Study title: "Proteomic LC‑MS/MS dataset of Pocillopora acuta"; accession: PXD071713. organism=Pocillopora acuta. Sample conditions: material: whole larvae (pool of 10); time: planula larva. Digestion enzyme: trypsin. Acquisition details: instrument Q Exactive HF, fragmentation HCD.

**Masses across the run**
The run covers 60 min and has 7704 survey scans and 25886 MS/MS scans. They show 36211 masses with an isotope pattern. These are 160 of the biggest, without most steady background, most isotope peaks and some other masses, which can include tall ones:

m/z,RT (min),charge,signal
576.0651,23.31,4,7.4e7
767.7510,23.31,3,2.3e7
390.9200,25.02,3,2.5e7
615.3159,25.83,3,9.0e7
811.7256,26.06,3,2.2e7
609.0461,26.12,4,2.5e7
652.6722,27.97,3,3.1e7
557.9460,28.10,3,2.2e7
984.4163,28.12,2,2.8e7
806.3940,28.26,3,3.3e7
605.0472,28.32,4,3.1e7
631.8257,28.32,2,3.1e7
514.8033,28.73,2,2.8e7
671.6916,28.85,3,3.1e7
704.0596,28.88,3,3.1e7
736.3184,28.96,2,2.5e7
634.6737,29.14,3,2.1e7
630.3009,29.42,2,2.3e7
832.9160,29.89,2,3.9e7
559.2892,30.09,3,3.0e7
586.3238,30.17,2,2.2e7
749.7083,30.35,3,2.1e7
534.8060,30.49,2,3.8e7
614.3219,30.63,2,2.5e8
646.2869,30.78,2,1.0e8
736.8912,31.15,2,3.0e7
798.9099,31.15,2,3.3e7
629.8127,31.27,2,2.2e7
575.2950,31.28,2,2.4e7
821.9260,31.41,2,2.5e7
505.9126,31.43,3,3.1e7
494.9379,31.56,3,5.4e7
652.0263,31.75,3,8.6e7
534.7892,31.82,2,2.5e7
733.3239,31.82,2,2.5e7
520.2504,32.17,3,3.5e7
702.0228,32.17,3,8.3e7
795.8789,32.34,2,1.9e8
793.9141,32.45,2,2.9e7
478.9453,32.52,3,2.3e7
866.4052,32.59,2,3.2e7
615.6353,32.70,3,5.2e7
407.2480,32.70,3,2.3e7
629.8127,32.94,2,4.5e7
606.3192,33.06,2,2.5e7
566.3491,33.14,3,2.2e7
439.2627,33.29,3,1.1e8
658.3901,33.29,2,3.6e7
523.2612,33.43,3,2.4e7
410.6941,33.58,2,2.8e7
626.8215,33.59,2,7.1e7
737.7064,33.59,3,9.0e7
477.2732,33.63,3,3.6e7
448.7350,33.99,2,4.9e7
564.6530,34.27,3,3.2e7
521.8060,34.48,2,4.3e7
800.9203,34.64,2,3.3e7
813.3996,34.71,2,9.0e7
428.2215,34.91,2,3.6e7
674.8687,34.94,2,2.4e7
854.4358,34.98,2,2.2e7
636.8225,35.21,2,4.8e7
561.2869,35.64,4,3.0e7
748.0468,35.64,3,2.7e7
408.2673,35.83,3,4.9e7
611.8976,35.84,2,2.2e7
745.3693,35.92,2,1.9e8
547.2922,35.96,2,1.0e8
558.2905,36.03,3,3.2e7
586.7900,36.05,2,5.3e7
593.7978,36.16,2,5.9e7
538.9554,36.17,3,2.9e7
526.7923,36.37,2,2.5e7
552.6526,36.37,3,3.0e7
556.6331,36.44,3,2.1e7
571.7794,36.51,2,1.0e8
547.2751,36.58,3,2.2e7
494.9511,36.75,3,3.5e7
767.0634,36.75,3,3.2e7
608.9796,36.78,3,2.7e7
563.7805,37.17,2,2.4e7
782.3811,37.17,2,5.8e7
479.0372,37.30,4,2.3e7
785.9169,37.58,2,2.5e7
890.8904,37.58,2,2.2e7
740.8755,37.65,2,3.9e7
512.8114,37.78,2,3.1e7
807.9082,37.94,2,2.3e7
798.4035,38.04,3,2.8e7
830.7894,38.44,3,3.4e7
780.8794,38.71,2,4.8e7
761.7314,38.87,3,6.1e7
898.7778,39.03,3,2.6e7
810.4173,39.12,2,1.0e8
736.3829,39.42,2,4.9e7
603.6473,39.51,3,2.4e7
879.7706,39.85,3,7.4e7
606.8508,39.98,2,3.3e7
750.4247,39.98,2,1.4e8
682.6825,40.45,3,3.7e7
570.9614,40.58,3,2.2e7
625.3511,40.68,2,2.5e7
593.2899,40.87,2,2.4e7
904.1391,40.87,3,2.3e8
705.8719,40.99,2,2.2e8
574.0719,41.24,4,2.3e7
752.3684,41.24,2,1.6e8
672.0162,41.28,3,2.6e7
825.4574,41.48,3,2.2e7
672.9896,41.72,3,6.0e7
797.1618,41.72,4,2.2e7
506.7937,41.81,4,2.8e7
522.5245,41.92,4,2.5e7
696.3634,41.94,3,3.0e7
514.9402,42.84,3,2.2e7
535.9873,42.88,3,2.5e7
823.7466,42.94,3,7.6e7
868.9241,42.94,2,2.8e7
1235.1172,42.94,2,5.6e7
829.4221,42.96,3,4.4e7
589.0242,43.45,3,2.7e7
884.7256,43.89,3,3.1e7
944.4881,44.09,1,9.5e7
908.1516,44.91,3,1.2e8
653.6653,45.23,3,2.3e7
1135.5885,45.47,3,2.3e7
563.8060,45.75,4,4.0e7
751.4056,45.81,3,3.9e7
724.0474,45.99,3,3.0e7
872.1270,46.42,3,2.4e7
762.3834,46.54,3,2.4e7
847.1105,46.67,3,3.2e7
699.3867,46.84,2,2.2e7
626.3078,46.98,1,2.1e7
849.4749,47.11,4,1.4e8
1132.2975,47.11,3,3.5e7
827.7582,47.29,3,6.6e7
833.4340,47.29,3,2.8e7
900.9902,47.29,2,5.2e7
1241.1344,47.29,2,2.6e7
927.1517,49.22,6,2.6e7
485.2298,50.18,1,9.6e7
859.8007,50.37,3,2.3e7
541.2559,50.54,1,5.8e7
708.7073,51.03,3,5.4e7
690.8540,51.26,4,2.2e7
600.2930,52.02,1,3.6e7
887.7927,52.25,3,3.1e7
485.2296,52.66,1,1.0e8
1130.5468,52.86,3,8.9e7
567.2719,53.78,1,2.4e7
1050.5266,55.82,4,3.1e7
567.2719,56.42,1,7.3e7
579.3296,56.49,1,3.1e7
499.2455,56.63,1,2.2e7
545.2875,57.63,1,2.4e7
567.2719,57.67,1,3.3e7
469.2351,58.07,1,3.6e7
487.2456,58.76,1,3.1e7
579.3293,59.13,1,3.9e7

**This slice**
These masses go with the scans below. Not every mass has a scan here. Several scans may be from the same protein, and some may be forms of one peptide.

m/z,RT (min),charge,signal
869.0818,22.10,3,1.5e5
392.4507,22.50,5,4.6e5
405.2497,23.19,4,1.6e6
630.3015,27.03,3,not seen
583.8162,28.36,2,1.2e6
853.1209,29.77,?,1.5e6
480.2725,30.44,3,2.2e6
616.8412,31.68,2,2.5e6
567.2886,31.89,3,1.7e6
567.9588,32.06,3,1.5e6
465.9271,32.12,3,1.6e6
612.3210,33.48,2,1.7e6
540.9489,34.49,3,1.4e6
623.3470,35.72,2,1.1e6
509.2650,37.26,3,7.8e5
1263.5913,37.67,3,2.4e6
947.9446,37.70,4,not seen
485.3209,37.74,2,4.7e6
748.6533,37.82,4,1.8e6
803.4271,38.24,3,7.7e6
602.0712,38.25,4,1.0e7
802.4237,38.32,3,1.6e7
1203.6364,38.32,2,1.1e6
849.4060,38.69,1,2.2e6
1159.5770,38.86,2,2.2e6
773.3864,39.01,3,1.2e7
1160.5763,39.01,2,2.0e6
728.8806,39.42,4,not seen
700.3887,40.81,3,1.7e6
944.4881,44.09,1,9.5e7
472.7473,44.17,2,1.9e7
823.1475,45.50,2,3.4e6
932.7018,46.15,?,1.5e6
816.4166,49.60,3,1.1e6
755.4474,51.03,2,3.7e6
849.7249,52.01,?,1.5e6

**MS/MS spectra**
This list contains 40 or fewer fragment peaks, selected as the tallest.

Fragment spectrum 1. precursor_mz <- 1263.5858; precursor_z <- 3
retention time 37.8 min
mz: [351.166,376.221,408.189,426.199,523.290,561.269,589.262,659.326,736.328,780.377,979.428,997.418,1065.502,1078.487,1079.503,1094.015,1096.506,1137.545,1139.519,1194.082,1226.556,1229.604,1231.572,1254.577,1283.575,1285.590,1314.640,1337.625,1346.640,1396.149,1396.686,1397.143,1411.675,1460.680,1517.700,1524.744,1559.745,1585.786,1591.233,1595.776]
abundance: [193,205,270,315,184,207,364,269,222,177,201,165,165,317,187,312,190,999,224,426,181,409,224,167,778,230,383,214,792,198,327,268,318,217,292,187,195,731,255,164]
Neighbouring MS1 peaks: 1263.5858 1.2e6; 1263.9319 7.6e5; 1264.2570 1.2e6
Identified fragments: 376.22 = y3, 523.29 = y4, 780.38 = y6, 1139.52 = y9, 1226.56 = y10, 1283.58 = y11, 1411.68 = y12, 1524.74 = y13, 1595.78 = y14, 1065.50 = y20^2, 1094.02 = y21^2, 1137.55 = y22^2, 1194.08 = y23^2, 1229.60 = y24^2, 1346.64 = y26^2, 1396.15 = y27^2, 1517.70 = y29^2, 1591.23 = y30^2, 997.42 = b9, 1096.51 = b10, 561.27 = y9-18^2, 1314.64 = y26-64^2, 1337.63 = y26-18^2, 426.20 = b5-18, 589.26 = b6-18, 736.33 = b7-18, 979.43 = b9-18, 1078.49 = b10-18
Plausible peptides:
#1 EVGTGYFDQVSM(ox)AISGGTSSTTALKGSTEEEQFTQK isolated at M+1	99%
From: isocitrate lyase (PMEA_00025214, A0AAU9XKU0, Pocillopora meandrina)

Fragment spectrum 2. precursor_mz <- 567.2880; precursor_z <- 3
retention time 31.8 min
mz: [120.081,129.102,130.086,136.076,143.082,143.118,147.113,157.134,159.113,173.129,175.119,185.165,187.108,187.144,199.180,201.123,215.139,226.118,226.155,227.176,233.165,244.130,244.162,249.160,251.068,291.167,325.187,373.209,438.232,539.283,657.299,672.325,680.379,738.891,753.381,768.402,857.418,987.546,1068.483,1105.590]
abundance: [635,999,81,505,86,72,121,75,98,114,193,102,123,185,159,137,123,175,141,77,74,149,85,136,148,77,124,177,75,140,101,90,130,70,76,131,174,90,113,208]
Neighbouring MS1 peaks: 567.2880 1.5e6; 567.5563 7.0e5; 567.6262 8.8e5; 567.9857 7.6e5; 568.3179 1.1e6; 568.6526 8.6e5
Identified fragments: 147.11 = y1, 291.17 = y3, 438.23 = y4, 539.28 = y5, 753.38 = y7, 1068.48 = y10, 672.33 = y12^2, 143.08 = b2, 244.13 = b3, 129.10 = y1-18, 130.09 = y1-17, 187.11 = y2-17, 226.12 = b3-18, 120.08 = imm(F)
Plausible peptides:
#1 AATIFKDAEDVTFSGK	99%
From: Dehydrogenase/reductase SDR family member 1 (pdam_00009112, A0A3M6U7Y4, Pocillopora damicornis)

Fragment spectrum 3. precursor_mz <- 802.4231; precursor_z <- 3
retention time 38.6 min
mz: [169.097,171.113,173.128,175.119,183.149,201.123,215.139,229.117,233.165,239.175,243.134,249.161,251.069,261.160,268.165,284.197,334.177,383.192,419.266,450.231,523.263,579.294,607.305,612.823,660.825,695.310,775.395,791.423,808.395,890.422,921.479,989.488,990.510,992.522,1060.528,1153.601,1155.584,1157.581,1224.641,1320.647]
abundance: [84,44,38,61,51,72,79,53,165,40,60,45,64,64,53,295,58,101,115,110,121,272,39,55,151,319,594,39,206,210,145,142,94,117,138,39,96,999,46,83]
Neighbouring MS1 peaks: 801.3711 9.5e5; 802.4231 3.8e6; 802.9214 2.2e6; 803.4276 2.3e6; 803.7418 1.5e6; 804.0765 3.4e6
Identified fragments: 175.12 = y1, 523.26 = y4, 695.31 = y6, 808.40 = y7, 921.48 = y8, 992.52 = y9, 1155.58 = y10, 261.16 = b2, 233.17 = a2, 284.20 = LIG internal
Plausible peptides:
#1 FLPLHQKADSLYALIGDGQYR	90%
From: TLDc domain-containing protein (pdam_00023883, A0A3M6TH16, Pocillopora damicornis)

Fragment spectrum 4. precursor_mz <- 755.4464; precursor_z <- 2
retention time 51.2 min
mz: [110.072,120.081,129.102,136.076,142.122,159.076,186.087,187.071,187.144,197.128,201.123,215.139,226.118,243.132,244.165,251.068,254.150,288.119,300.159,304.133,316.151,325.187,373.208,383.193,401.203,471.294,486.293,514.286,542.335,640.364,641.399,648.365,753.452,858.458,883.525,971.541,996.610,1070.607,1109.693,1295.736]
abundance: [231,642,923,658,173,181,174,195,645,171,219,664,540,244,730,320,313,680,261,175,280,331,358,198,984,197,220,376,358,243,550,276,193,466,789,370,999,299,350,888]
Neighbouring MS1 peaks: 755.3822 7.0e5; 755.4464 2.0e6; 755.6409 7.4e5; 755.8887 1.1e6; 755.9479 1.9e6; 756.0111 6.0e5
Identified fragments: 244.17 = y2, 471.29 = y4, 542.34 = y5, 641.40 = y6, 883.53 = y8, 996.61 = y9, 1109.69 = y10, 215.14 = b2, 401.20 = b4, 514.29 = b5, 129.10 = y1-18, 197.13 = b2-18, 254.15 = b3-18, 383.19 = b4-18, 187.14 = a2, 373.21 = a4, 486.29 = a5, 159.08 = TG internal, 186.09 = AN internal, 187.07 = GE internal, 243.13 = EI internal, 288.12 = TGE internal, 325.19 = NLP internal
Plausible peptides:
#1 ITGEILEIVANLPK	99%
From: Band 7 domain-containing protein (PMEA_00020545, A0AAU9XAQ5, Pocillopora meandrina)
Looks chimeric with: SDIFQTVDLYEGQNIPQVISGLHAFAR/4 at m/z 755.39, with 316.15 = b3, 858.46 = y8, 971.54 = y9, 1070.61 = y10

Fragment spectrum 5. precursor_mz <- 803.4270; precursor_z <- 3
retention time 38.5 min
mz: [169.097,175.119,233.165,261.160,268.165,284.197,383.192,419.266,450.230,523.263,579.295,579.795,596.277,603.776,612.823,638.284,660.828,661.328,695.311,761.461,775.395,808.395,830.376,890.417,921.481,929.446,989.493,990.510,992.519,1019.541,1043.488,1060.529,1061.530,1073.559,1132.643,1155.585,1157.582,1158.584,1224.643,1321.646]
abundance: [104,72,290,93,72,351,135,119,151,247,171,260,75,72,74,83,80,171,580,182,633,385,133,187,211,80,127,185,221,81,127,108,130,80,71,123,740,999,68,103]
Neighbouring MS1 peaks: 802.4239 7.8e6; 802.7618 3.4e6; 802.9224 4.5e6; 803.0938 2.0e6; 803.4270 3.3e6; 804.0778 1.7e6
Identified fragments: 175.12 = y1, 523.26 = y4, 638.28 = y5, 695.31 = y6, 808.40 = y7, 921.48 = y8, 992.52 = y9, 1155.59 = y10, 261.16 = b2, 233.17 = a2, 284.20 = LIG internal
Plausible peptides:
#1 FLPLHQKADSLYALIGDGQYR isolated at M+3	85%
#2 FLPLHQ(deam)KADSLYALIGDGQYR isolated at M+2	5%
From: TLDc domain-containing protein (pdam_00023883, A0A3M6TH16, Pocillopora damicornis)

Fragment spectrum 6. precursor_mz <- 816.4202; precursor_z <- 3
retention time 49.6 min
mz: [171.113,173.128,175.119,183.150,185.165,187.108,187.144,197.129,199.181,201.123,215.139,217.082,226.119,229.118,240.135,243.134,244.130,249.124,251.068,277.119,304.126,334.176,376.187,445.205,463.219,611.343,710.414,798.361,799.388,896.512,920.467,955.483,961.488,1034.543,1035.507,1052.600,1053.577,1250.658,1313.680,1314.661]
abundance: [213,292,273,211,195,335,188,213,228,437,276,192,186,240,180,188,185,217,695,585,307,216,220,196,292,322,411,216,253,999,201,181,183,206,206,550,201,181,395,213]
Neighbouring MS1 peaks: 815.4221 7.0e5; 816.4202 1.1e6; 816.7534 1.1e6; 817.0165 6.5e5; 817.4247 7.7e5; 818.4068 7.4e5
Identified fragments: 611.34 = y5, 710.41 = y6, 896.51 = y8, 1052.60 = y10, 1313.68 = y12, 187.11 = b2, 334.18 = b3, 463.22 = b4, 1035.51 = b10, 445.21 = b4-18, 226.12 = GVS-18 internal, 244.13 = GVS internal, 376.19 = VFE internal
Plausible peptides:
#1 SVFEVASSDLVNM(ox)GVSVVSYTIK	90%
From: Band 7 domain-containing protein (PMEA_00020545, A0AAU9XAQ5, Pocillopora meandrina)

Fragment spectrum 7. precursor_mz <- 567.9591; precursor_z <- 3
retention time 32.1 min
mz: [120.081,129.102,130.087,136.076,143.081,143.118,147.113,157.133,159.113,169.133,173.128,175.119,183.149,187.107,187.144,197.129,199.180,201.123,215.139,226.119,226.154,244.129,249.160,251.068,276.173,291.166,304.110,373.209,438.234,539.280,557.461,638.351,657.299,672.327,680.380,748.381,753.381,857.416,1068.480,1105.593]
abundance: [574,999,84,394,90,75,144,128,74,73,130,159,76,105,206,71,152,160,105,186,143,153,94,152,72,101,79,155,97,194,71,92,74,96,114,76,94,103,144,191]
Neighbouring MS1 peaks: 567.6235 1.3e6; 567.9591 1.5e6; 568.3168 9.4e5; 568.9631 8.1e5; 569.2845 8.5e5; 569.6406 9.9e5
Identified fragments: 147.11 = y1, 291.17 = y3, 438.23 = y4, 539.28 = y5, 638.35 = y6, 753.38 = y7, 1068.48 = y10, 672.33 = y12^2, 143.08 = b2, 244.13 = b3, 129.10 = y1-18, 130.09 = y1-17, 187.11 = y2-17, 226.12 = b3-18, 120.08 = imm(F)
Plausible peptides:
#1 AATIFKDAEDVTFSGK isolated at M+2	99%
From: Dehydrogenase/reductase SDR family member 1 (pdam_00009112, A0A3M6U7Y4, Pocillopora damicornis)

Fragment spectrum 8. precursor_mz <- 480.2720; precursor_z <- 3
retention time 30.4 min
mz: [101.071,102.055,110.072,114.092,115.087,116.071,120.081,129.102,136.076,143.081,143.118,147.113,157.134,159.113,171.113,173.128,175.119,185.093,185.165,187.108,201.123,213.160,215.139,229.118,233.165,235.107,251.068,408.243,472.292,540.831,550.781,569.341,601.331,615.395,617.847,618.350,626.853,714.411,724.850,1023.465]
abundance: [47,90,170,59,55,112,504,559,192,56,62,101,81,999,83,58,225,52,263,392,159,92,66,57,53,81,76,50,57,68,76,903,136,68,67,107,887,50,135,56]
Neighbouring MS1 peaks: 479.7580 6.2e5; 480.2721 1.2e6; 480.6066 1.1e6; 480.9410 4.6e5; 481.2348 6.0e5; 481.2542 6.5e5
Identified fragments: 175.12 = y1, 601.33 = y5, 714.41 = y6, 540.83 = y9^2, 569.34 = y10^2, 626.85 = y11^2, 187.11 = b2, 617.85 = y11-18^2, 159.11 = a2, 173.13 = IS-28 internal, 201.12 = IS internal, 102.06 = imm(E)
Plausible peptides:
#1 SVDGPLRIPISER	99%
From: Tr-type G domain-containing protein (pdam_00004235, A0A3M6UGD7, Pocillopora damicornis)

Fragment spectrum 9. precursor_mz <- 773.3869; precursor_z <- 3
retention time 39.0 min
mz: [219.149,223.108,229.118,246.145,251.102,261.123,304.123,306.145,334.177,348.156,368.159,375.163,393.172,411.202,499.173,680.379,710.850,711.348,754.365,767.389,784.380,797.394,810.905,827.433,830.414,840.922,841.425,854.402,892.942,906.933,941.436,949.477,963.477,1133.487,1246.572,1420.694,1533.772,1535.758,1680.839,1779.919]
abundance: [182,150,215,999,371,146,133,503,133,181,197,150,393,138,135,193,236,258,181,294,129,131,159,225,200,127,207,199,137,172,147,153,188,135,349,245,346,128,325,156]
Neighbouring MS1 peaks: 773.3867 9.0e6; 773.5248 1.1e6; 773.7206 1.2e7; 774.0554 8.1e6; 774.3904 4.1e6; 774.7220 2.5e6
Identified fragments: 246.15 = y2, 306.15 = b3, 1133.49 = b11, 1246.57 = b12, 906.93 = b17^2, 963.48 = b18^2, 229.12 = y2-17, 375.16 = b4-18, 767.39 = p-18^3, 334.18 = GYI internal, 348.16 = YSP internal, 368.16 = FGY internal
Plausible peptides:
#1 AAYSPDNGDKNIKAFGYIFVQ	90%
From: a variant or close relative of TLDc domain-containing protein (pdam_00023883, A0A3M6TH16, Pocillopora damicornis)

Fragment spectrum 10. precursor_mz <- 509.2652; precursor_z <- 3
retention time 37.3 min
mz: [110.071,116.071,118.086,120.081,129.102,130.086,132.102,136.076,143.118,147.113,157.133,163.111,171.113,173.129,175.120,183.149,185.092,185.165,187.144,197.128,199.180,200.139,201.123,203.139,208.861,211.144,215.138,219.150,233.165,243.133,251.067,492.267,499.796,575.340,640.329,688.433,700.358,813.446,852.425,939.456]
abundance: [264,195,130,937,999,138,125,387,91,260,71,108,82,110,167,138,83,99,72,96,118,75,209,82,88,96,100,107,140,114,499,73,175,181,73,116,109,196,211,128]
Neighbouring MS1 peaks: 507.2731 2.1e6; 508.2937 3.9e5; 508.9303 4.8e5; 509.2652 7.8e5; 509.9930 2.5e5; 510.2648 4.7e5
Identified fragments: 147.11 = y1, 852.43 = y7, 939.46 = y8, 129.10 = y1-18, 130.09 = y1-17, 233.17 = a2, 120.08 = imm(F)
Plausible peptides:
#1 IFDPLSPECFTKK isolated at M+1	80%
From: MACPF domain-containing protein (pdam_00023929, A0A3M6TR58, Pocillopora damicornis), if the peptide is right

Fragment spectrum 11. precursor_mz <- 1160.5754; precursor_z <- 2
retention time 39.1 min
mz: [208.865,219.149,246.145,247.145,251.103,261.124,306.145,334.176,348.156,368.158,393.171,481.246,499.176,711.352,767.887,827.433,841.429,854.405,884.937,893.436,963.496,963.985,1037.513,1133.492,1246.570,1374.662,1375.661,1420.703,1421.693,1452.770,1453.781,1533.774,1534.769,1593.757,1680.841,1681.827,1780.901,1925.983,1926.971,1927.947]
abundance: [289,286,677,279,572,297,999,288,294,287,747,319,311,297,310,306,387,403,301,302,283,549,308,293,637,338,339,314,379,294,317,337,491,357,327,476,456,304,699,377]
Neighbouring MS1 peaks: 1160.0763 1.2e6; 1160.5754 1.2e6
Identified fragments: 246.15 = y2, 1925.98 = y17, 963.50 = y17^2, 306.15 = b3, 393.17 = b4, 1133.49 = b11, 1246.57 = b12, 1374.66 = b13, 334.18 = GYI internal, 348.16 = YSP internal, 368.16 = FGY internal, 481.25 = FGYI internal, 499.18 = PDNGD internal, 1375.66 = b13+i, 1926.97 = y17+i
Plausible peptides:
#1 AAYSPDNGDKNIKAFGYIFVQ isolated at M+2	85%
From: a variant or close relative of TLDc domain-containing protein (pdam_00023883, A0A3M6TH16, Pocillopora damicornis)

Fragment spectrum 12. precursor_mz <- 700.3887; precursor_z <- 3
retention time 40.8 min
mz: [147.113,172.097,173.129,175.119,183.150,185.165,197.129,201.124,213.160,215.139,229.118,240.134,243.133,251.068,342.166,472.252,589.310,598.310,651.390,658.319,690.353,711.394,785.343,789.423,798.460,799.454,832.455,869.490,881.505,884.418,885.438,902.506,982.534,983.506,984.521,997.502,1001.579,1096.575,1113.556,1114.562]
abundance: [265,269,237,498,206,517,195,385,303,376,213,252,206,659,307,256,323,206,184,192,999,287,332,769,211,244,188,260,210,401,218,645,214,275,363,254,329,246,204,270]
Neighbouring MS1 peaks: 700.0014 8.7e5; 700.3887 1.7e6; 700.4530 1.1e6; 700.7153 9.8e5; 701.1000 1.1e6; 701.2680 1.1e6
Identified fragments: 175.12 = y1, 589.31 = y5, 690.35 = y6, 789.42 = y7, 902.51 = y8, 1001.58 = y9, 213.16 = b2, 884.42 = b8, 997.50 = b9, 1096.58 = b10, 185.17 = a2, 173.13 = VT-28 internal, 197.13 = VP internal, 201.12 = VT internal, 229.12 = DL internal
Plausible peptides:
#1 LVPM(ox)TNPDLVVLVTNSNVR isolated at M+2	90%
#2 LVPMTNP(ox)DLVVLVTNSNVR isolated at M+2	5%
#3 LVP(ox)MTNPDLVVLVTNSNVR isolated at M+2	5%
From: Galactokinase (PMEA_00001579, A0AAU9W780, Pocillopora meandrina)

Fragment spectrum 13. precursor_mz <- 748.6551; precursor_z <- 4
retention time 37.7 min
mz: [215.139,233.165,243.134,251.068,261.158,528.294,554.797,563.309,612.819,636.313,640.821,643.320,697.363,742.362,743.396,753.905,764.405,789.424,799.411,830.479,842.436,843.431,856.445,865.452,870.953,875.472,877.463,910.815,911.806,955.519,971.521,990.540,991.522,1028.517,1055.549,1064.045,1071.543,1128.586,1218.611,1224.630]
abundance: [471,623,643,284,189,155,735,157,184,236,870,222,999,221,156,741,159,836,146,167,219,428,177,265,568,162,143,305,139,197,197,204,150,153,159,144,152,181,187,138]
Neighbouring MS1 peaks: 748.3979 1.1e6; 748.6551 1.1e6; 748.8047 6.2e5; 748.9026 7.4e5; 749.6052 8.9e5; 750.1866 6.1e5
Identified fragments: 554.80 = y10^2, 640.82 = y12^2, 697.36 = y13^2, 753.91 = y14^2, 789.42 = y15^2, 870.95 = y16^2, 1028.52 = y19^2, 1064.05 = y20^2, 910.82 = y25^3, 261.16 = b2, 233.17 = a2
Plausible peptides:
#1 FLPLHQKADSLYALIGDGQYRATSLGR isolated at M+1	85%
From: TLDc domain-containing protein (pdam_00023883, A0A3M6TH16, Pocillopora damicornis)

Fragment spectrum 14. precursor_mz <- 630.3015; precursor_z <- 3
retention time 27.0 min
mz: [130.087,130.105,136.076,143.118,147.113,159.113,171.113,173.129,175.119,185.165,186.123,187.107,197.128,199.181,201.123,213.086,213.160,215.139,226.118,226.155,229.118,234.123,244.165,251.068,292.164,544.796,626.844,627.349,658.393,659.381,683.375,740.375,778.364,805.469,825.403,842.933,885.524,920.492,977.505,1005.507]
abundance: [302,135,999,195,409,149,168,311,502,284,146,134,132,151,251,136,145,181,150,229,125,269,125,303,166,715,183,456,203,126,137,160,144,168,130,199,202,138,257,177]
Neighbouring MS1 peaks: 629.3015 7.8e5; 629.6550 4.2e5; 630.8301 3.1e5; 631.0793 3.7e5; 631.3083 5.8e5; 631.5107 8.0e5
Identified fragments: 147.11 = y1, 173.13 = y3^2, 658.39 = y6, 805.47 = y7, 920.49 = y8, 977.51 = y9, 292.16 = b2, 778.36 = b7, 130.09 = y1-17, 226.12 = PAG internal, 136.08 = imm(Y)
Plausible peptides:
#1 YKPAGNM(ox)MGDFAQNVVK isolated at M+3	70%
#2 YKPAGN(deam)M(ox)MGDFAQNVVK isolated at M+2	20%
#3 YKPAGNMM(ox)GDFAQNVVK isolated at M+3	5%
From: SCP domain-containing protein (pdam_00009151, A0A3M6U824, Pocillopora damicornis)

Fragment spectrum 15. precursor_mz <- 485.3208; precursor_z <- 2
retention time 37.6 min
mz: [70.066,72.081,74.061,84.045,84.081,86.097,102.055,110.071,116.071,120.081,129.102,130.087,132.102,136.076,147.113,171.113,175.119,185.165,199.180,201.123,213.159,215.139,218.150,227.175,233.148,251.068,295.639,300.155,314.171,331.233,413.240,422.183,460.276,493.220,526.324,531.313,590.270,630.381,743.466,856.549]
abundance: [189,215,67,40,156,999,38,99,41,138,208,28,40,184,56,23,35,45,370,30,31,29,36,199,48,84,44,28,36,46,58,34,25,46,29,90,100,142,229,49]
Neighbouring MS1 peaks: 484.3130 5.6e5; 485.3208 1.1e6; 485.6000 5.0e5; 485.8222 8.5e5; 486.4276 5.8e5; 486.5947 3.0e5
Identified fragments: 147.11 = y1, 218.15 = y2, 331.23 = y3, 460.28 = y4, 531.31 = y5, 630.38 = y6, 743.47 = y7, 856.55 = y8, 227.18 = b2, 129.10 = y1-18, 130.09 = y1-17, 201.12 = y2-17, 199.18 = a2, 171.11 = VA internal, 185.17 = IV-28 internal, 213.16 = IV internal, 300.16 = VAE internal, 314.17 = AEL internal, 413.24 = IVAE internal, 72.08 = imm(V), 84.05 = imm(E-18), 84.08 = imm(K-17), 86.10 = imm(L/I), 102.06 = imm(E)
Plausible peptides:
#1 ILIVAELAK	99%
From: Dehydrogenase/reductase SDR family member 1 (pdam_00009112, A0A3M6U7Y4, Pocillopora damicornis)

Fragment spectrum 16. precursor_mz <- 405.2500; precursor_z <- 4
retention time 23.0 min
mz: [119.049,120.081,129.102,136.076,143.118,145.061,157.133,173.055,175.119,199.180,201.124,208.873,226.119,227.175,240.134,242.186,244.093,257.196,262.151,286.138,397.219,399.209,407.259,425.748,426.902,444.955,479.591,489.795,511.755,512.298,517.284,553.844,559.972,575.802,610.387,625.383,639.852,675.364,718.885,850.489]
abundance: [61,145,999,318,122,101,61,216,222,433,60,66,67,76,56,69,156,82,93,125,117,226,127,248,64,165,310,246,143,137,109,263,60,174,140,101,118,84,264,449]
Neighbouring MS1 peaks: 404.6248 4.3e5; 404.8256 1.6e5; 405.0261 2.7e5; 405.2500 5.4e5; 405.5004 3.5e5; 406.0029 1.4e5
Identified fragments: 175.12 = y1, 262.15 = y2, 399.21 = y3, 625.38 = y5, 850.49 = y7, 425.75 = y7^2, 489.80 = y8^2, 444.96 = y11^3, 173.06 = b2, 286.14 = b3, 553.84 = b10^2, 610.39 = b11^2, 407.26 = b11^3, 145.06 = a2, 199.18 = LI-28 internal, 226.12 = PQ internal, 227.18 = LI internal, 242.19 = IK internal, 257.20 = KK internal
Plausible peptides:
#1 DGLIIKKPQIIHSR	99%
From: Ribosomal protein L19 (pdam_00014132, A0A3M6UMB4, Pocillopora damicornis)

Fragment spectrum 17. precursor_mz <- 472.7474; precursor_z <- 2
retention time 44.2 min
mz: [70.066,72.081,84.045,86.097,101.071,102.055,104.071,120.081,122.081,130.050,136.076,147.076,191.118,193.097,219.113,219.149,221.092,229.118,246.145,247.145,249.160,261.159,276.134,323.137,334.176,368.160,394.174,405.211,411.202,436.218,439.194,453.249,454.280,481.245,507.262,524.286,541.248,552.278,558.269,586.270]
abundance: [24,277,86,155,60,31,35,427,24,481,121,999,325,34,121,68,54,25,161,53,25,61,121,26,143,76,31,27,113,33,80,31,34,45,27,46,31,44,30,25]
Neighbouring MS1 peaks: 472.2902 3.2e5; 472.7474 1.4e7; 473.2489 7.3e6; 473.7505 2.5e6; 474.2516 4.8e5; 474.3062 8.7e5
Identified fragments: 147.08 = y1, 246.15 = y2, 219.11 = b2, 276.13 = b3, 439.19 = b4, 552.28 = b5, 130.05 = y1-17, 229.12 = y2-17, 191.12 = a2, 411.20 = a4, 524.29 = a5, 193.10 = GY-28 internal, 219.15 = FV-28 internal, 221.09 = GY internal, 247.15 = FV internal, 261.16 = IF internal, 334.18 = GYI internal, 368.16 = FGY internal, 481.25 = FGYI internal, 72.08 = imm(V), 84.05 = imm(Q-17), 86.10 = imm(L/I), 101.07 = imm(Q), 120.08 = imm(F), 136.08 = imm(Y)
Plausible peptides:
#1 AFGYIFVQ	99%
From: TLDc domain-containing protein (pdam_00023883, A0A3M6TH16, Pocillopora damicornis)

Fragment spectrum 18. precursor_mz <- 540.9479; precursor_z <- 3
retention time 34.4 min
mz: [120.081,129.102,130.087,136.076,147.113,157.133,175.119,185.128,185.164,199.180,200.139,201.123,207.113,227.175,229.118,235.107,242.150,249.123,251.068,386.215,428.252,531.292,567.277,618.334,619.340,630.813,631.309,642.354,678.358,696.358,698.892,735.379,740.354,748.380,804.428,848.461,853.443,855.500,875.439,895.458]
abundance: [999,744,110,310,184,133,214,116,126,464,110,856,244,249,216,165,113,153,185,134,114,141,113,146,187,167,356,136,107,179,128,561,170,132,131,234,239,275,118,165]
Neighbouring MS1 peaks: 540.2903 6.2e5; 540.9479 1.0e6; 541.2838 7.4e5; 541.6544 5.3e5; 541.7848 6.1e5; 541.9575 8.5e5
Identified fragments: 147.11 = y1, 875.44 = y8, 696.36 = y12^2, 229.12 = b2, 129.10 = y1-18, 130.09 = y1-17, 200.14 = y2-18, 567.28 = y10-17^2, 630.81 = y11-18^2, 631.31 = y11-17^2, 201.12 = a2, 120.08 = imm(F)
Plausible peptides:
#1 DLIQQFAKEEEAAK isolated at M+1	60%
From: Ribosomal protein L19 (pdam_00014132, A0A3M6UMB4, Pocillopora damicornis), if the peptide is right

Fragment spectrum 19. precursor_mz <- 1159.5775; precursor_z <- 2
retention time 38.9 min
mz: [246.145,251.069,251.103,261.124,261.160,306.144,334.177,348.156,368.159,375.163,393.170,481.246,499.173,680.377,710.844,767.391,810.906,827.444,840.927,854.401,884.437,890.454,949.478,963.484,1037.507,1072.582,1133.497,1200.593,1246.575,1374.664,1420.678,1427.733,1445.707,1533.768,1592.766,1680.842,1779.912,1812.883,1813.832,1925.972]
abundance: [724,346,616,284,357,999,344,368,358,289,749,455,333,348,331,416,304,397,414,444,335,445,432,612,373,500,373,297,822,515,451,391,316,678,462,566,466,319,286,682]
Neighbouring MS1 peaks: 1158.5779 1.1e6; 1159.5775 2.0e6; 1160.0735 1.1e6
The same neutral mass as scan 9, at another charge and at about the same time. The peaks in common include scan 9's b3, b11, b12, b18^2 and y2.
Identified fragments: 246.15 = y2, 1072.58 = y9, 306.14 = b3, 393.17 = b4, 1133.50 = b11, 1246.58 = b12, 1374.66 = b13, 1445.71 = b14, 1592.77 = b15, 1812.88 = b17, 1925.97 = b18, 963.48 = b18^2, 375.16 = b4-18, 251.10 = YS internal, 261.16 = IF internal, 334.18 = GYI internal, 348.16 = YSP internal, 368.16 = FGY internal, 481.25 = FGYI internal
Plausible peptides:
#1 AAYSPDNGDKNIKAFGYIFVQ	99%
From: a variant or close relative of TLDc domain-containing protein (pdam_00023883, A0A3M6TH16, Pocillopora damicornis)

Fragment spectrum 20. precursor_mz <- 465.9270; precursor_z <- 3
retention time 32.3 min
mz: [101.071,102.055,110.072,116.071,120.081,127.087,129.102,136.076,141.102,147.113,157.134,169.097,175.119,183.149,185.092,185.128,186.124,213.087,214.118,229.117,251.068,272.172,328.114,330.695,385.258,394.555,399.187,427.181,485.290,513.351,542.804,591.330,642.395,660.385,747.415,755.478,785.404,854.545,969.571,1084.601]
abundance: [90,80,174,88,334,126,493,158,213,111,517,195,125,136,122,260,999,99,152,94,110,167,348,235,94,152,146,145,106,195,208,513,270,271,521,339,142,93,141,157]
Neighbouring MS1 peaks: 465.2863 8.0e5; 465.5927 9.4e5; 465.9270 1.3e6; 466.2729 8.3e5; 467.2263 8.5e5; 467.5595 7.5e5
Identified fragments: 175.12 = y1, 272.17 = y2, 385.26 = y3, 513.35 = y4, 642.40 = y5, 755.48 = y6, 854.55 = y7, 969.57 = y8, 485.29 = y8^2, 1084.60 = y9, 542.80 = y9^2, 591.33 = y10^2, 394.56 = y10^3, 214.12 = b2, 186.12 = a2, 328.11 = PDD internal, 427.18 = VPDD internal, 102.06 = imm(E)
Plausible peptides:
#1 NVPDDVLEKLPR isolated at M+1	99%
From: Dipeptidase (pdam_00016719, A0A3M6TMJ7, Pocillopora damicornis)

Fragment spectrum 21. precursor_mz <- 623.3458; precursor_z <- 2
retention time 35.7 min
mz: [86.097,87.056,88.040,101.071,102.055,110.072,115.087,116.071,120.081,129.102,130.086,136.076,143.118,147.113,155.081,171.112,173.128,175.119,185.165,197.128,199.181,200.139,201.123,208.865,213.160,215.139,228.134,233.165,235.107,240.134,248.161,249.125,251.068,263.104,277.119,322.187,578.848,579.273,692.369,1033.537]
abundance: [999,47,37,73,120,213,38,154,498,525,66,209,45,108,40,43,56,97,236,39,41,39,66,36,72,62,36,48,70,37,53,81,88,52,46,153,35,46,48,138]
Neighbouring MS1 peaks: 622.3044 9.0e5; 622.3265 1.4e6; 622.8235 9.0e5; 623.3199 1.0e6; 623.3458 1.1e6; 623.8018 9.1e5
Identified fragments: 147.11 = y1, 579.27 = y5, 692.37 = y6, 1033.54 = y10, 213.16 = b2, 129.10 = y1-18, 130.09 = y1-17, 185.17 = a2, 86.10 = imm(L/I), 87.06 = imm(N), 102.06 = imm(E)
Plausible peptides:
#1 IVGGNLITAMEK	90%
From: Dipeptidase (pdam_00016719, A0A3M6TMJ7, Pocillopora damicornis)

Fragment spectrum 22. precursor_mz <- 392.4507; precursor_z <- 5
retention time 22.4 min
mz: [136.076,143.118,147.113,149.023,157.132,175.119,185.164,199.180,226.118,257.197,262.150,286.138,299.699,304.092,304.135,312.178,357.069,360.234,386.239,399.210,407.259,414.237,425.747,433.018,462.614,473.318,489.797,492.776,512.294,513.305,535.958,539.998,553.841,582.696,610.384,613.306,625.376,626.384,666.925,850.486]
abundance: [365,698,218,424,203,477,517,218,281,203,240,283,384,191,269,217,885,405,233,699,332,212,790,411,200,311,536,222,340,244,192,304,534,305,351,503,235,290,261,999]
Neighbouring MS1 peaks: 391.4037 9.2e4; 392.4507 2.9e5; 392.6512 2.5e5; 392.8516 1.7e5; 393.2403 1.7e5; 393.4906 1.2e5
Against scan 16, the neutral mass is about 340.25 Da heavier. Shared peaks include scan 16's y1, y2, y3, y5, y7, y7^2 and y8^2. Moved by the same mass: that scan's b2 to 513.31 (b5 here), b3 to 626.38 (b6 here).
Identified fragments: 175.12 = y1, 262.15 = y2, 399.21 = y3, 512.29 = y4, 625.38 = y5, 850.49 = y7, 425.75 = y7^2, 489.80 = y8^2, 553.84 = y9^2, 610.38 = y10^2, 407.26 = y10^3, 666.93 = y11^2, 540.00 = y14^3, 582.70 = y15^3, 513.31 = b5, 626.38 = b6, 185.16 = a2, 226.12 = PQ internal, 257.20 = KK internal, 286.14 = DGL internal
Plausible peptides:
#1 LVKDGLIIKKPQIIHSR	99%
From: Ribosomal protein L19 (pdam_00014132, A0A3M6UMB4, Pocillopora damicornis)

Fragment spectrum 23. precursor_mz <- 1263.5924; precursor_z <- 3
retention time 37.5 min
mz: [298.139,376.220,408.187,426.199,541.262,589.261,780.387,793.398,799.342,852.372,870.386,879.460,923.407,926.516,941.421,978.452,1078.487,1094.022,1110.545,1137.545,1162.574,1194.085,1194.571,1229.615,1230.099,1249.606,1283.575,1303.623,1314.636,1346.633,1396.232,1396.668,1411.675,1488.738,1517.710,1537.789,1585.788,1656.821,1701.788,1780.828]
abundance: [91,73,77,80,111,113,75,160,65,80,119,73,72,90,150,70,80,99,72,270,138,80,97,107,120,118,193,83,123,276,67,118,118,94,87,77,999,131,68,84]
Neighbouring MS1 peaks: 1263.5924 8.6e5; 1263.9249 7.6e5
Identified fragments: 376.22 = y3, 780.39 = y6, 1283.58 = y11, 1411.68 = y12, 1094.02 = y21^2, 1137.55 = y22^2, 1194.09 = y23^2, 1229.62 = y24^2, 1346.63 = y26^2, 1517.71 = y29^2, 1314.64 = y26-64^2, 426.20 = b5-18, 589.26 = b6-18, 1078.49 = b10-18
Plausible peptides:
#1 EVGTGYFDQVSM(ox)AISGGTSSTTALKGSTEEEQFTQK isolated at M+1	90%
From: isocitrate lyase (PMEA_00025214, A0AAU9XKU0, Pocillopora meandrina)

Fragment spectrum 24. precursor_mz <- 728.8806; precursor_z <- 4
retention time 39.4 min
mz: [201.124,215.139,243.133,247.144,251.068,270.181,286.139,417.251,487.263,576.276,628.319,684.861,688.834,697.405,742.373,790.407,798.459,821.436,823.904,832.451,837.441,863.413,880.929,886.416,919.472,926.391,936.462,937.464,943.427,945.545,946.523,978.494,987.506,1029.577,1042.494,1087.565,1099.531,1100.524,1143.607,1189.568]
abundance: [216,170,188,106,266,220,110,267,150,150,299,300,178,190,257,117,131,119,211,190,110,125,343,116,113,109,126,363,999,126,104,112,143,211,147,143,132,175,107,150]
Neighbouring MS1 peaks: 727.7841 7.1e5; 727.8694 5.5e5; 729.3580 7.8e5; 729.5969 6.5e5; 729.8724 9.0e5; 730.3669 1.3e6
Identified fragments: 987.51 = y7, 628.32 = y10^2, 684.86 = y11^2, 742.37 = y12^2, 823.90 = y13^2, 880.93 = y14^2, 937.46 = y15^2, 286.14 = b3, 978.49 = y16-17^2
Plausible peptides:
#1 GIDVQQVSLVINYDLPGNRENYIHR	90%
From: RNA helicase (pdam_00023652, A0A3M6TQ04, Pocillopora damicornis)

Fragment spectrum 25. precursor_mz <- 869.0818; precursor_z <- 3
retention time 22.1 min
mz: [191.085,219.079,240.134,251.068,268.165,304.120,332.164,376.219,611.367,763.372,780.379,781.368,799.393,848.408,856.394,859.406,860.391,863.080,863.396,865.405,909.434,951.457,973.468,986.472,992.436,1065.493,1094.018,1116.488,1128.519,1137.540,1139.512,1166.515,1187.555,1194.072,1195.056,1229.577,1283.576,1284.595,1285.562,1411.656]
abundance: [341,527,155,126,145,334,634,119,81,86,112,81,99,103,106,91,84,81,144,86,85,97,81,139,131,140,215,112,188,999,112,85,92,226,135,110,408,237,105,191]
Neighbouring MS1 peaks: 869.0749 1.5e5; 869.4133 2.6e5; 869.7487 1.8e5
Identified fragments: 376.22 = y3, 780.38 = y6, 909.43 = y7, 1139.51 = y9, 1283.58 = y11, 1411.66 = y12, 986.47 = y18^2, 1065.49 = y20^2, 1094.02 = y21^2, 1137.54 = y22^2, 1194.07 = y23^2, 1229.58 = y24^2, 219.08 = b2, 332.16 = b3, 763.37 = y6-17, 1128.52 = y22-18^2, 268.17 = b3-64, 992.44 = b11-18, 191.09 = a2, 863.08 = p-18^3, 863.40 = p-17^3
Plausible peptides:
#1 M(ox)AISGGTSSTTALKGSTEEEQFTQK	99%
From: isocitrate lyase (PMEA_00025214, A0AAU9XKU0, Pocillopora meandrina)

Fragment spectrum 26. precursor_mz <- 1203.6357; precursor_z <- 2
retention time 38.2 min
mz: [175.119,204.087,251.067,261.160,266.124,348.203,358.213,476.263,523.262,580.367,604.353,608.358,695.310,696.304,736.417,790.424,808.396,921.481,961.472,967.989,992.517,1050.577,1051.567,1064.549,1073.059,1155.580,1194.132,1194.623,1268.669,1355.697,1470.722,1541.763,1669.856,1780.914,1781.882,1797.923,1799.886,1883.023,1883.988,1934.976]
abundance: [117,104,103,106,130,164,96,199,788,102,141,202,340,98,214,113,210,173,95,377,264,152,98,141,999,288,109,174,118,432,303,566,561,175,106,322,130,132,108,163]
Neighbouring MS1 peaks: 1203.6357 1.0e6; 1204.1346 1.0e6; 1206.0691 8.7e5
Identified fragments: 175.12 = y1, 523.26 = y4, 695.31 = y6, 808.40 = y7, 921.48 = y8, 992.52 = y9, 1155.58 = y10, 1268.67 = y11, 1355.70 = y12, 1470.72 = y13, 1541.76 = y14, 1669.86 = y15, 1797.92 = y16, 1934.98 = y17, 967.99 = y17^2, 1073.06 = y19^2, 261.16 = b2, 358.21 = b3, 608.36 = b5, 736.42 = b6, 1050.58 = b9, 1883.02 = b17, 1064.55 = y19-17^2, 1194.13 = p-18^2, 1194.62 = p-17^2, 266.12 = HQ internal, 348.20 = PLH internal, 476.26 = PLHQ internal
Plausible peptides:
#1 FLPLHQKADSLYALIGDGQYR isolated at M+1	99%
From: TLDc domain-containing protein (pdam_00023883, A0A3M6TH16, Pocillopora damicornis)

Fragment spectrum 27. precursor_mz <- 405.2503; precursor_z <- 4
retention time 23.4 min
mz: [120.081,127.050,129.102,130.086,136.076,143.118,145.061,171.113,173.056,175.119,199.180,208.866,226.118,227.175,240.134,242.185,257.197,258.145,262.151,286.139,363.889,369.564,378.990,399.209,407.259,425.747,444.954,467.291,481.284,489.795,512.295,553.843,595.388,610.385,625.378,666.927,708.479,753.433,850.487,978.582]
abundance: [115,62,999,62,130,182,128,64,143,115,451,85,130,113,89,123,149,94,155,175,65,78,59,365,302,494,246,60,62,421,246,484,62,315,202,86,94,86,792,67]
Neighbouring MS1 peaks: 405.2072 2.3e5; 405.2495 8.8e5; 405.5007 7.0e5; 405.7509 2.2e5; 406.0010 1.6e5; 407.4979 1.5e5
The same precursor as scan 16 and at about the same time. Shared peaks include scan 16's y1, y2, y3, y5, y7, y7^2, y8^2 and y11^3.
Identified fragments: 175.12 = y1, 262.15 = y2, 399.21 = y3, 512.30 = y4, 625.38 = y5, 753.43 = y6, 850.49 = y7, 425.75 = y7^2, 978.58 = y8, 489.80 = y8^2, 666.93 = y11^2, 444.95 = y11^3, 173.06 = b2, 286.14 = b3, 553.84 = b10^2, 369.56 = b10^3, 610.39 = b11^2, 407.26 = b11^3, 481.28 = y8-17^2, 145.06 = a2, 258.15 = a3, 143.12 = GL-28 internal, 171.11 = GL internal, 199.18 = LI-28 internal, 226.12 = PQ internal, 227.18 = LI internal, 242.19 = IK internal, 257.20 = KK internal
Plausible peptides:
#1 DGLIIKKPQIIHSR	99%
From: Ribosomal protein L19 (pdam_00014132, A0A3M6UMB4, Pocillopora damicornis)

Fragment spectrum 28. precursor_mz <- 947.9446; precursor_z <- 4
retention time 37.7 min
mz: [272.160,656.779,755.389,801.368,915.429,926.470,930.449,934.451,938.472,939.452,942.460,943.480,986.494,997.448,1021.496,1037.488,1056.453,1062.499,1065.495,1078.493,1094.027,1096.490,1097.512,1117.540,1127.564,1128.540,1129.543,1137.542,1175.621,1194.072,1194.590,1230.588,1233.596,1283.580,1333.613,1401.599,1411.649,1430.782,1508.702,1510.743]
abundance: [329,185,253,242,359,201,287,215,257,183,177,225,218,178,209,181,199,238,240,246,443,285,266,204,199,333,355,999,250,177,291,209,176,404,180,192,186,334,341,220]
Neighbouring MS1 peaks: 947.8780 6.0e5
Identified fragments: 1283.58 = y11, 1411.65 = y12, 986.49 = y18^2, 1065.50 = y20^2, 1094.03 = y21^2, 1137.54 = y22^2, 1194.07 = y23^2, 915.43 = y35^4, 1096.49 = b10, 1401.60 = b13, 934.45 = y17-17^2, 1128.54 = y22-18^2, 1508.70 = y29-18^2, 1078.49 = b10-18, 272.16 = AIS internal
Plausible peptides:
#1 EVGTGYFDQVSM(ox)AISGGTSSTTALKGSTEEEQFTQK isolated at M+1	60%
From: isocitrate lyase (PMEA_00025214, A0AAU9XKU0, Pocillopora meandrina), if the peptide is right

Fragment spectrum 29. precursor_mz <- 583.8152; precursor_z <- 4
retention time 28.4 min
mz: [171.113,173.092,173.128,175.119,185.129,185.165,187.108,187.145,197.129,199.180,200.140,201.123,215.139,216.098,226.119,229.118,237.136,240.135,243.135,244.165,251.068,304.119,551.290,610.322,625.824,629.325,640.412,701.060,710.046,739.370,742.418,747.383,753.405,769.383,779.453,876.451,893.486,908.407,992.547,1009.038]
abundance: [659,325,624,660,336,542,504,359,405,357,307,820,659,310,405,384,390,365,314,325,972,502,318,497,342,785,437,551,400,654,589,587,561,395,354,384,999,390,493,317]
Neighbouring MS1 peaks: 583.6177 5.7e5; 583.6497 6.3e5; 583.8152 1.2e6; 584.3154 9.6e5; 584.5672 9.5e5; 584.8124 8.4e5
Identified fragments: 779.45 = y7, 893.49 = y8, 992.55 = y9, 1009.04 = y18^2, 187.11 = b2, 876.45 = y8-17
Plausible peptides:
#1 VSQEQNGRLDVLVNNAYKGVK isolated at M+1	70%
#2 VSQEQN(deam)GRLDVLVNNAYKGVK	10%
From: Dehydrogenase/reductase SDR family member 1 (pdam_00009112, A0A3M6U7Y4, Pocillopora damicornis)

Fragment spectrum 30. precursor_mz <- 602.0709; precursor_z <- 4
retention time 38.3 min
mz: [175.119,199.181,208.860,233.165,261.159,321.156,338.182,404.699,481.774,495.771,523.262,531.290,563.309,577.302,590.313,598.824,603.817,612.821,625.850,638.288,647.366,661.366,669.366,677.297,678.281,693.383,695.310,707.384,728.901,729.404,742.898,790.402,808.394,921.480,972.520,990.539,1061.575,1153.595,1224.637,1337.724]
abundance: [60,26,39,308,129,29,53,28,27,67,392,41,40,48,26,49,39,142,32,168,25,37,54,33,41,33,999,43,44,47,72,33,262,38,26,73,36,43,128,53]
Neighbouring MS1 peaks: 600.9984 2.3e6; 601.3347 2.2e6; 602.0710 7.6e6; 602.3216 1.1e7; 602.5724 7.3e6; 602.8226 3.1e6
The same neutral mass as scan 3, at another charge and at about the same time. Shared peaks include that scan's b2, y1, y4, y6, y7 and y8.
Identified fragments: 175.12 = y1, 338.18 = y2, 523.26 = y4, 638.29 = y5, 695.31 = y6, 808.39 = y7, 404.70 = y7^2, 921.48 = y8, 261.16 = b2, 625.85 = b11^2, 707.38 = b12^2, 742.90 = b13^2, 321.16 = y2-17, 677.30 = y6-18, 678.28 = y6-17, 233.17 = a2
Plausible peptides:
#1 FLPLHQKADSLYALIGDGQYR	99%
From: TLDc domain-containing protein (pdam_00023883, A0A3M6TH16, Pocillopora damicornis)

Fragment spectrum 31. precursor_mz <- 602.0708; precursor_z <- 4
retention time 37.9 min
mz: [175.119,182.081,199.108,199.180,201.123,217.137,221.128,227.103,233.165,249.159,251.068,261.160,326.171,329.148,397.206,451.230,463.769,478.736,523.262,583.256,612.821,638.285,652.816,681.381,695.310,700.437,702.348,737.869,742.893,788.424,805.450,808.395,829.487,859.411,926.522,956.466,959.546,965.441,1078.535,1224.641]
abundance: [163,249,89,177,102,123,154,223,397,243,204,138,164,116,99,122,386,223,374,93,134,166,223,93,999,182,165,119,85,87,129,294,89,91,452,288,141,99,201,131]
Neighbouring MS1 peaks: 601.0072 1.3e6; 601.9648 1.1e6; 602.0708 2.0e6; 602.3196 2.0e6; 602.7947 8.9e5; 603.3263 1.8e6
The same precursor as scan 30 and at about the same time. The peaks in common include scan 30's b2, b13^2, y1, y4, y5, y6 and y7.
Identified fragments: 175.12 = y1, 523.26 = y4, 638.29 = y5, 695.31 = y6, 808.40 = y7, 261.16 = b2, 742.89 = b13^2, 233.17 = a2
Plausible peptides:
#1 FLPLHQKADSLYALIGDGQYR	90%
From: TLDc domain-containing protein (pdam_00023883, A0A3M6TH16, Pocillopora damicornis)

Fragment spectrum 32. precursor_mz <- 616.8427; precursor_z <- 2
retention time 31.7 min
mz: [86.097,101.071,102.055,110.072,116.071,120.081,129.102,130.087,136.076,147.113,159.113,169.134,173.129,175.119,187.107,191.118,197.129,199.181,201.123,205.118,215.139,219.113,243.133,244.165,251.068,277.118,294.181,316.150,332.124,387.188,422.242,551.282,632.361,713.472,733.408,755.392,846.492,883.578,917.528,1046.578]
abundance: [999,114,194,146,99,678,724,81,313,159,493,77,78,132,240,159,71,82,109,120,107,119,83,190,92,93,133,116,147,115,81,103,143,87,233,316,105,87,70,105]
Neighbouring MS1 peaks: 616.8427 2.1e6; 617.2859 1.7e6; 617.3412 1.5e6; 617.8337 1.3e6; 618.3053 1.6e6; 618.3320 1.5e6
Identified fragments: 147.11 = y1, 632.36 = y6, 733.41 = y7, 846.49 = y8, 917.53 = y9, 1046.58 = y10, 187.11 = b2, 316.15 = b3, 387.19 = b4, 129.10 = y1-18, 130.09 = y1-17, 159.11 = a2, 86.10 = imm(L/I), 102.06 = imm(E)
Plausible peptides:
#1 SVEALTGIDISK	99%
From: Band 7 domain-containing protein (PMEA_00020545, A0AAU9XAQ5, Pocillopora meandrina)

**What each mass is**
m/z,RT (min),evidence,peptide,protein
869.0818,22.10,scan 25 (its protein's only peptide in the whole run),M(ox)AISGGTSSTTALKGSTEEEQFTQK,isocitrate lyase (A0AAU9XKU0) (rests on one peptide)
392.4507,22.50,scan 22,LVKDGLIIKKPQIIHSR,Ribosomal protein L19 (A0A3M6UMB4)
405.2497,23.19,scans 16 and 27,DGLIIKKPQIIHSR,Ribosomal protein L19 (A0A3M6UMB4)
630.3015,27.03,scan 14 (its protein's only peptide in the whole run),YKPAGNM(ox)MGDFAQNVVK isolated at M+3 (modification uncertain),SCP domain-containing protein (A0A3M6U824) (rests on one peptide)
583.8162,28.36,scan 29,VSQEQNGRLDVLVNNAYKGVK isolated at M+1 (uncertain),Dehydrogenase/reductase SDR family member 1 (A0A3M6U7Y4)
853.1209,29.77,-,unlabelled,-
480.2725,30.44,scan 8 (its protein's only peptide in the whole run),SVDGPLRIPISER,Tr-type G domain-containing protein (A0A3M6UGD7) (rests on one peptide)
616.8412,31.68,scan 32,SVEALTGIDISK,Band 7 domain-containing protein (A0AAU9XAQ5)
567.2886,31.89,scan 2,AATIFKDAEDVTFSGK,Dehydrogenase/reductase SDR family member 1 (A0A3M6U7Y4)
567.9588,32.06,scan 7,AATIFKDAEDVTFSGK isolated at M+2,Dehydrogenase/reductase SDR family member 1 (A0A3M6U7Y4)
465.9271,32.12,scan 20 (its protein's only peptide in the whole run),NVPDDVLEKLPR isolated at M+1,Dipeptidase (A0A3M6TMJ7) (rests on one peptide)
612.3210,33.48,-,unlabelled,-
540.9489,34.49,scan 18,DLIQQFAKEEEAAK isolated at M+1 (uncertain),"Ribosomal protein L19 (A0A3M6UMB4), if the peptide is right"
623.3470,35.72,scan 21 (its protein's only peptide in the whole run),IVGGNLITAMEK,Dipeptidase (A0A3M6TMJ7) (rests on one peptide)
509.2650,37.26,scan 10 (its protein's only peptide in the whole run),IFDPLSPECFTKK isolated at M+1 (uncertain),"MACPF domain-containing protein (A0A3M6TR58), if the peptide is right (rests on one peptide)"
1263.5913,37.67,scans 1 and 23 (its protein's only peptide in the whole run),EVGTGYFDQVSM(ox)AISGGTSSTTALKGSTEEEQFTQK isolated at M+1,isocitrate lyase (A0AAU9XKU0) (rests on one peptide)
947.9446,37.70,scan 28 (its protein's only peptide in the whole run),EVGTGYFDQVSM(ox)AISGGTSSTTALKGSTEEEQFTQK isolated at M+1 (uncertain),"isocitrate lyase (A0AAU9XKU0), if the peptide is right (rests on one peptide)"
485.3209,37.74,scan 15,ILIVAELAK,Dehydrogenase/reductase SDR family member 1 (A0A3M6U7Y4)
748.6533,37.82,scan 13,FLPLHQKADSLYALIGDGQYRATSLGR isolated at M+1,TLDc domain-containing protein (A0A3M6TH16)
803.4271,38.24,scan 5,FLPLHQKADSLYALIGDGQYR isolated at M+3,TLDc domain-containing protein (A0A3M6TH16)
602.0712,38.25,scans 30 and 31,FLPLHQKADSLYALIGDGQYR,TLDc domain-containing protein (A0A3M6TH16)
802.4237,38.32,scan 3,FLPLHQKADSLYALIGDGQYR,TLDc domain-containing protein (A0A3M6TH16)
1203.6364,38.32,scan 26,FLPLHQKADSLYALIGDGQYR isolated at M+1,TLDc domain-containing protein (A0A3M6TH16)
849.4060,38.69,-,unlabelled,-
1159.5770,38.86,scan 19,AAYSPDNGDKNIKAFGYIFVQ,a variant or close relative of TLDc domain-containing protein (A0A3M6TH16)
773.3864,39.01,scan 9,AAYSPDNGDKNIKAFGYIFVQ,a variant or close relative of TLDc domain-containing protein (A0A3M6TH16)
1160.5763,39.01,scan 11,AAYSPDNGDKNIKAFGYIFVQ isolated at M+2,a variant or close relative of TLDc domain-containing protein (A0A3M6TH16)
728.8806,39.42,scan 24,GIDVQQVSLVINYDLPGNRENYIHR,RNA helicase (A0A3M6TQ04)
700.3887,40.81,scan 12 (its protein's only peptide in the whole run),LVPM(ox)TNPDLVVLVTNSNVR isolated at M+2 (site uncertain),Galactokinase (A0AAU9W780) (rests on one peptide)
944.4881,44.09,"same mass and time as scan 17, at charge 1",AFGYIFVQ,TLDc domain-containing protein (A0A3M6TH16)
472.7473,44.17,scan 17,AFGYIFVQ,TLDc domain-containing protein (A0A3M6TH16)
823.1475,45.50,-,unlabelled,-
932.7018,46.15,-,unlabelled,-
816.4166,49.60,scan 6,SVFEVASSDLVNM(ox)GVSVVSYTIK,Band 7 domain-containing protein (A0AAU9XAQ5)
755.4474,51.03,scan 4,ITGEILEIVANLPK,Band 7 domain-containing protein (A0AAU9XAQ5)
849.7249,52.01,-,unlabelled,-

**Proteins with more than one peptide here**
- Scans 1, 23 and 25: 2 peptides of isocitrate lyase (PMEA_00025214, A0AAU9XKU0, Pocillopora meandrina). These scans cover residues 383-418 of its 426 residues. Scan 28 may belong here too.
- Scans 2, 7, 15 and 29: 3 peptides of Dehydrogenase/reductase SDR family member 1 (pdam_00009112, A0A3M6U7Y4, Pocillopora damicornis). These scans cover residues 73-93, 213-228 and 246-254 of its 305 residues.
- Scans 3, 5, 9, 11, 13, 17, 19, 26, 30 and 31: 4 peptides of TLDc domain-containing protein (pdam_00023883, A0A3M6TH16, Pocillopora damicornis) or of its close relatives.
- Scans 4, 6 and 32: 3 peptides of Band 7 domain-containing protein (PMEA_00020545, A0AAU9XAQ5, Pocillopora meandrina). These scans cover residues 199-221 and 462-487 of its 495 residues.
- Scans 16, 22 and 27: 2 peptides of Ribosomal protein L19 (pdam_00014132, A0A3M6UMB4, Pocillopora damicornis). These scans cover residues 63-79 of its 215 residues. Scan 18 may belong here too.
- Scans 20 and 21: 2 peptides of Dipeptidase (pdam_00016719, A0A3M6TMJ7, Pocillopora damicornis). These scans cover residues 269-280 and 363-374 of its 415 residues.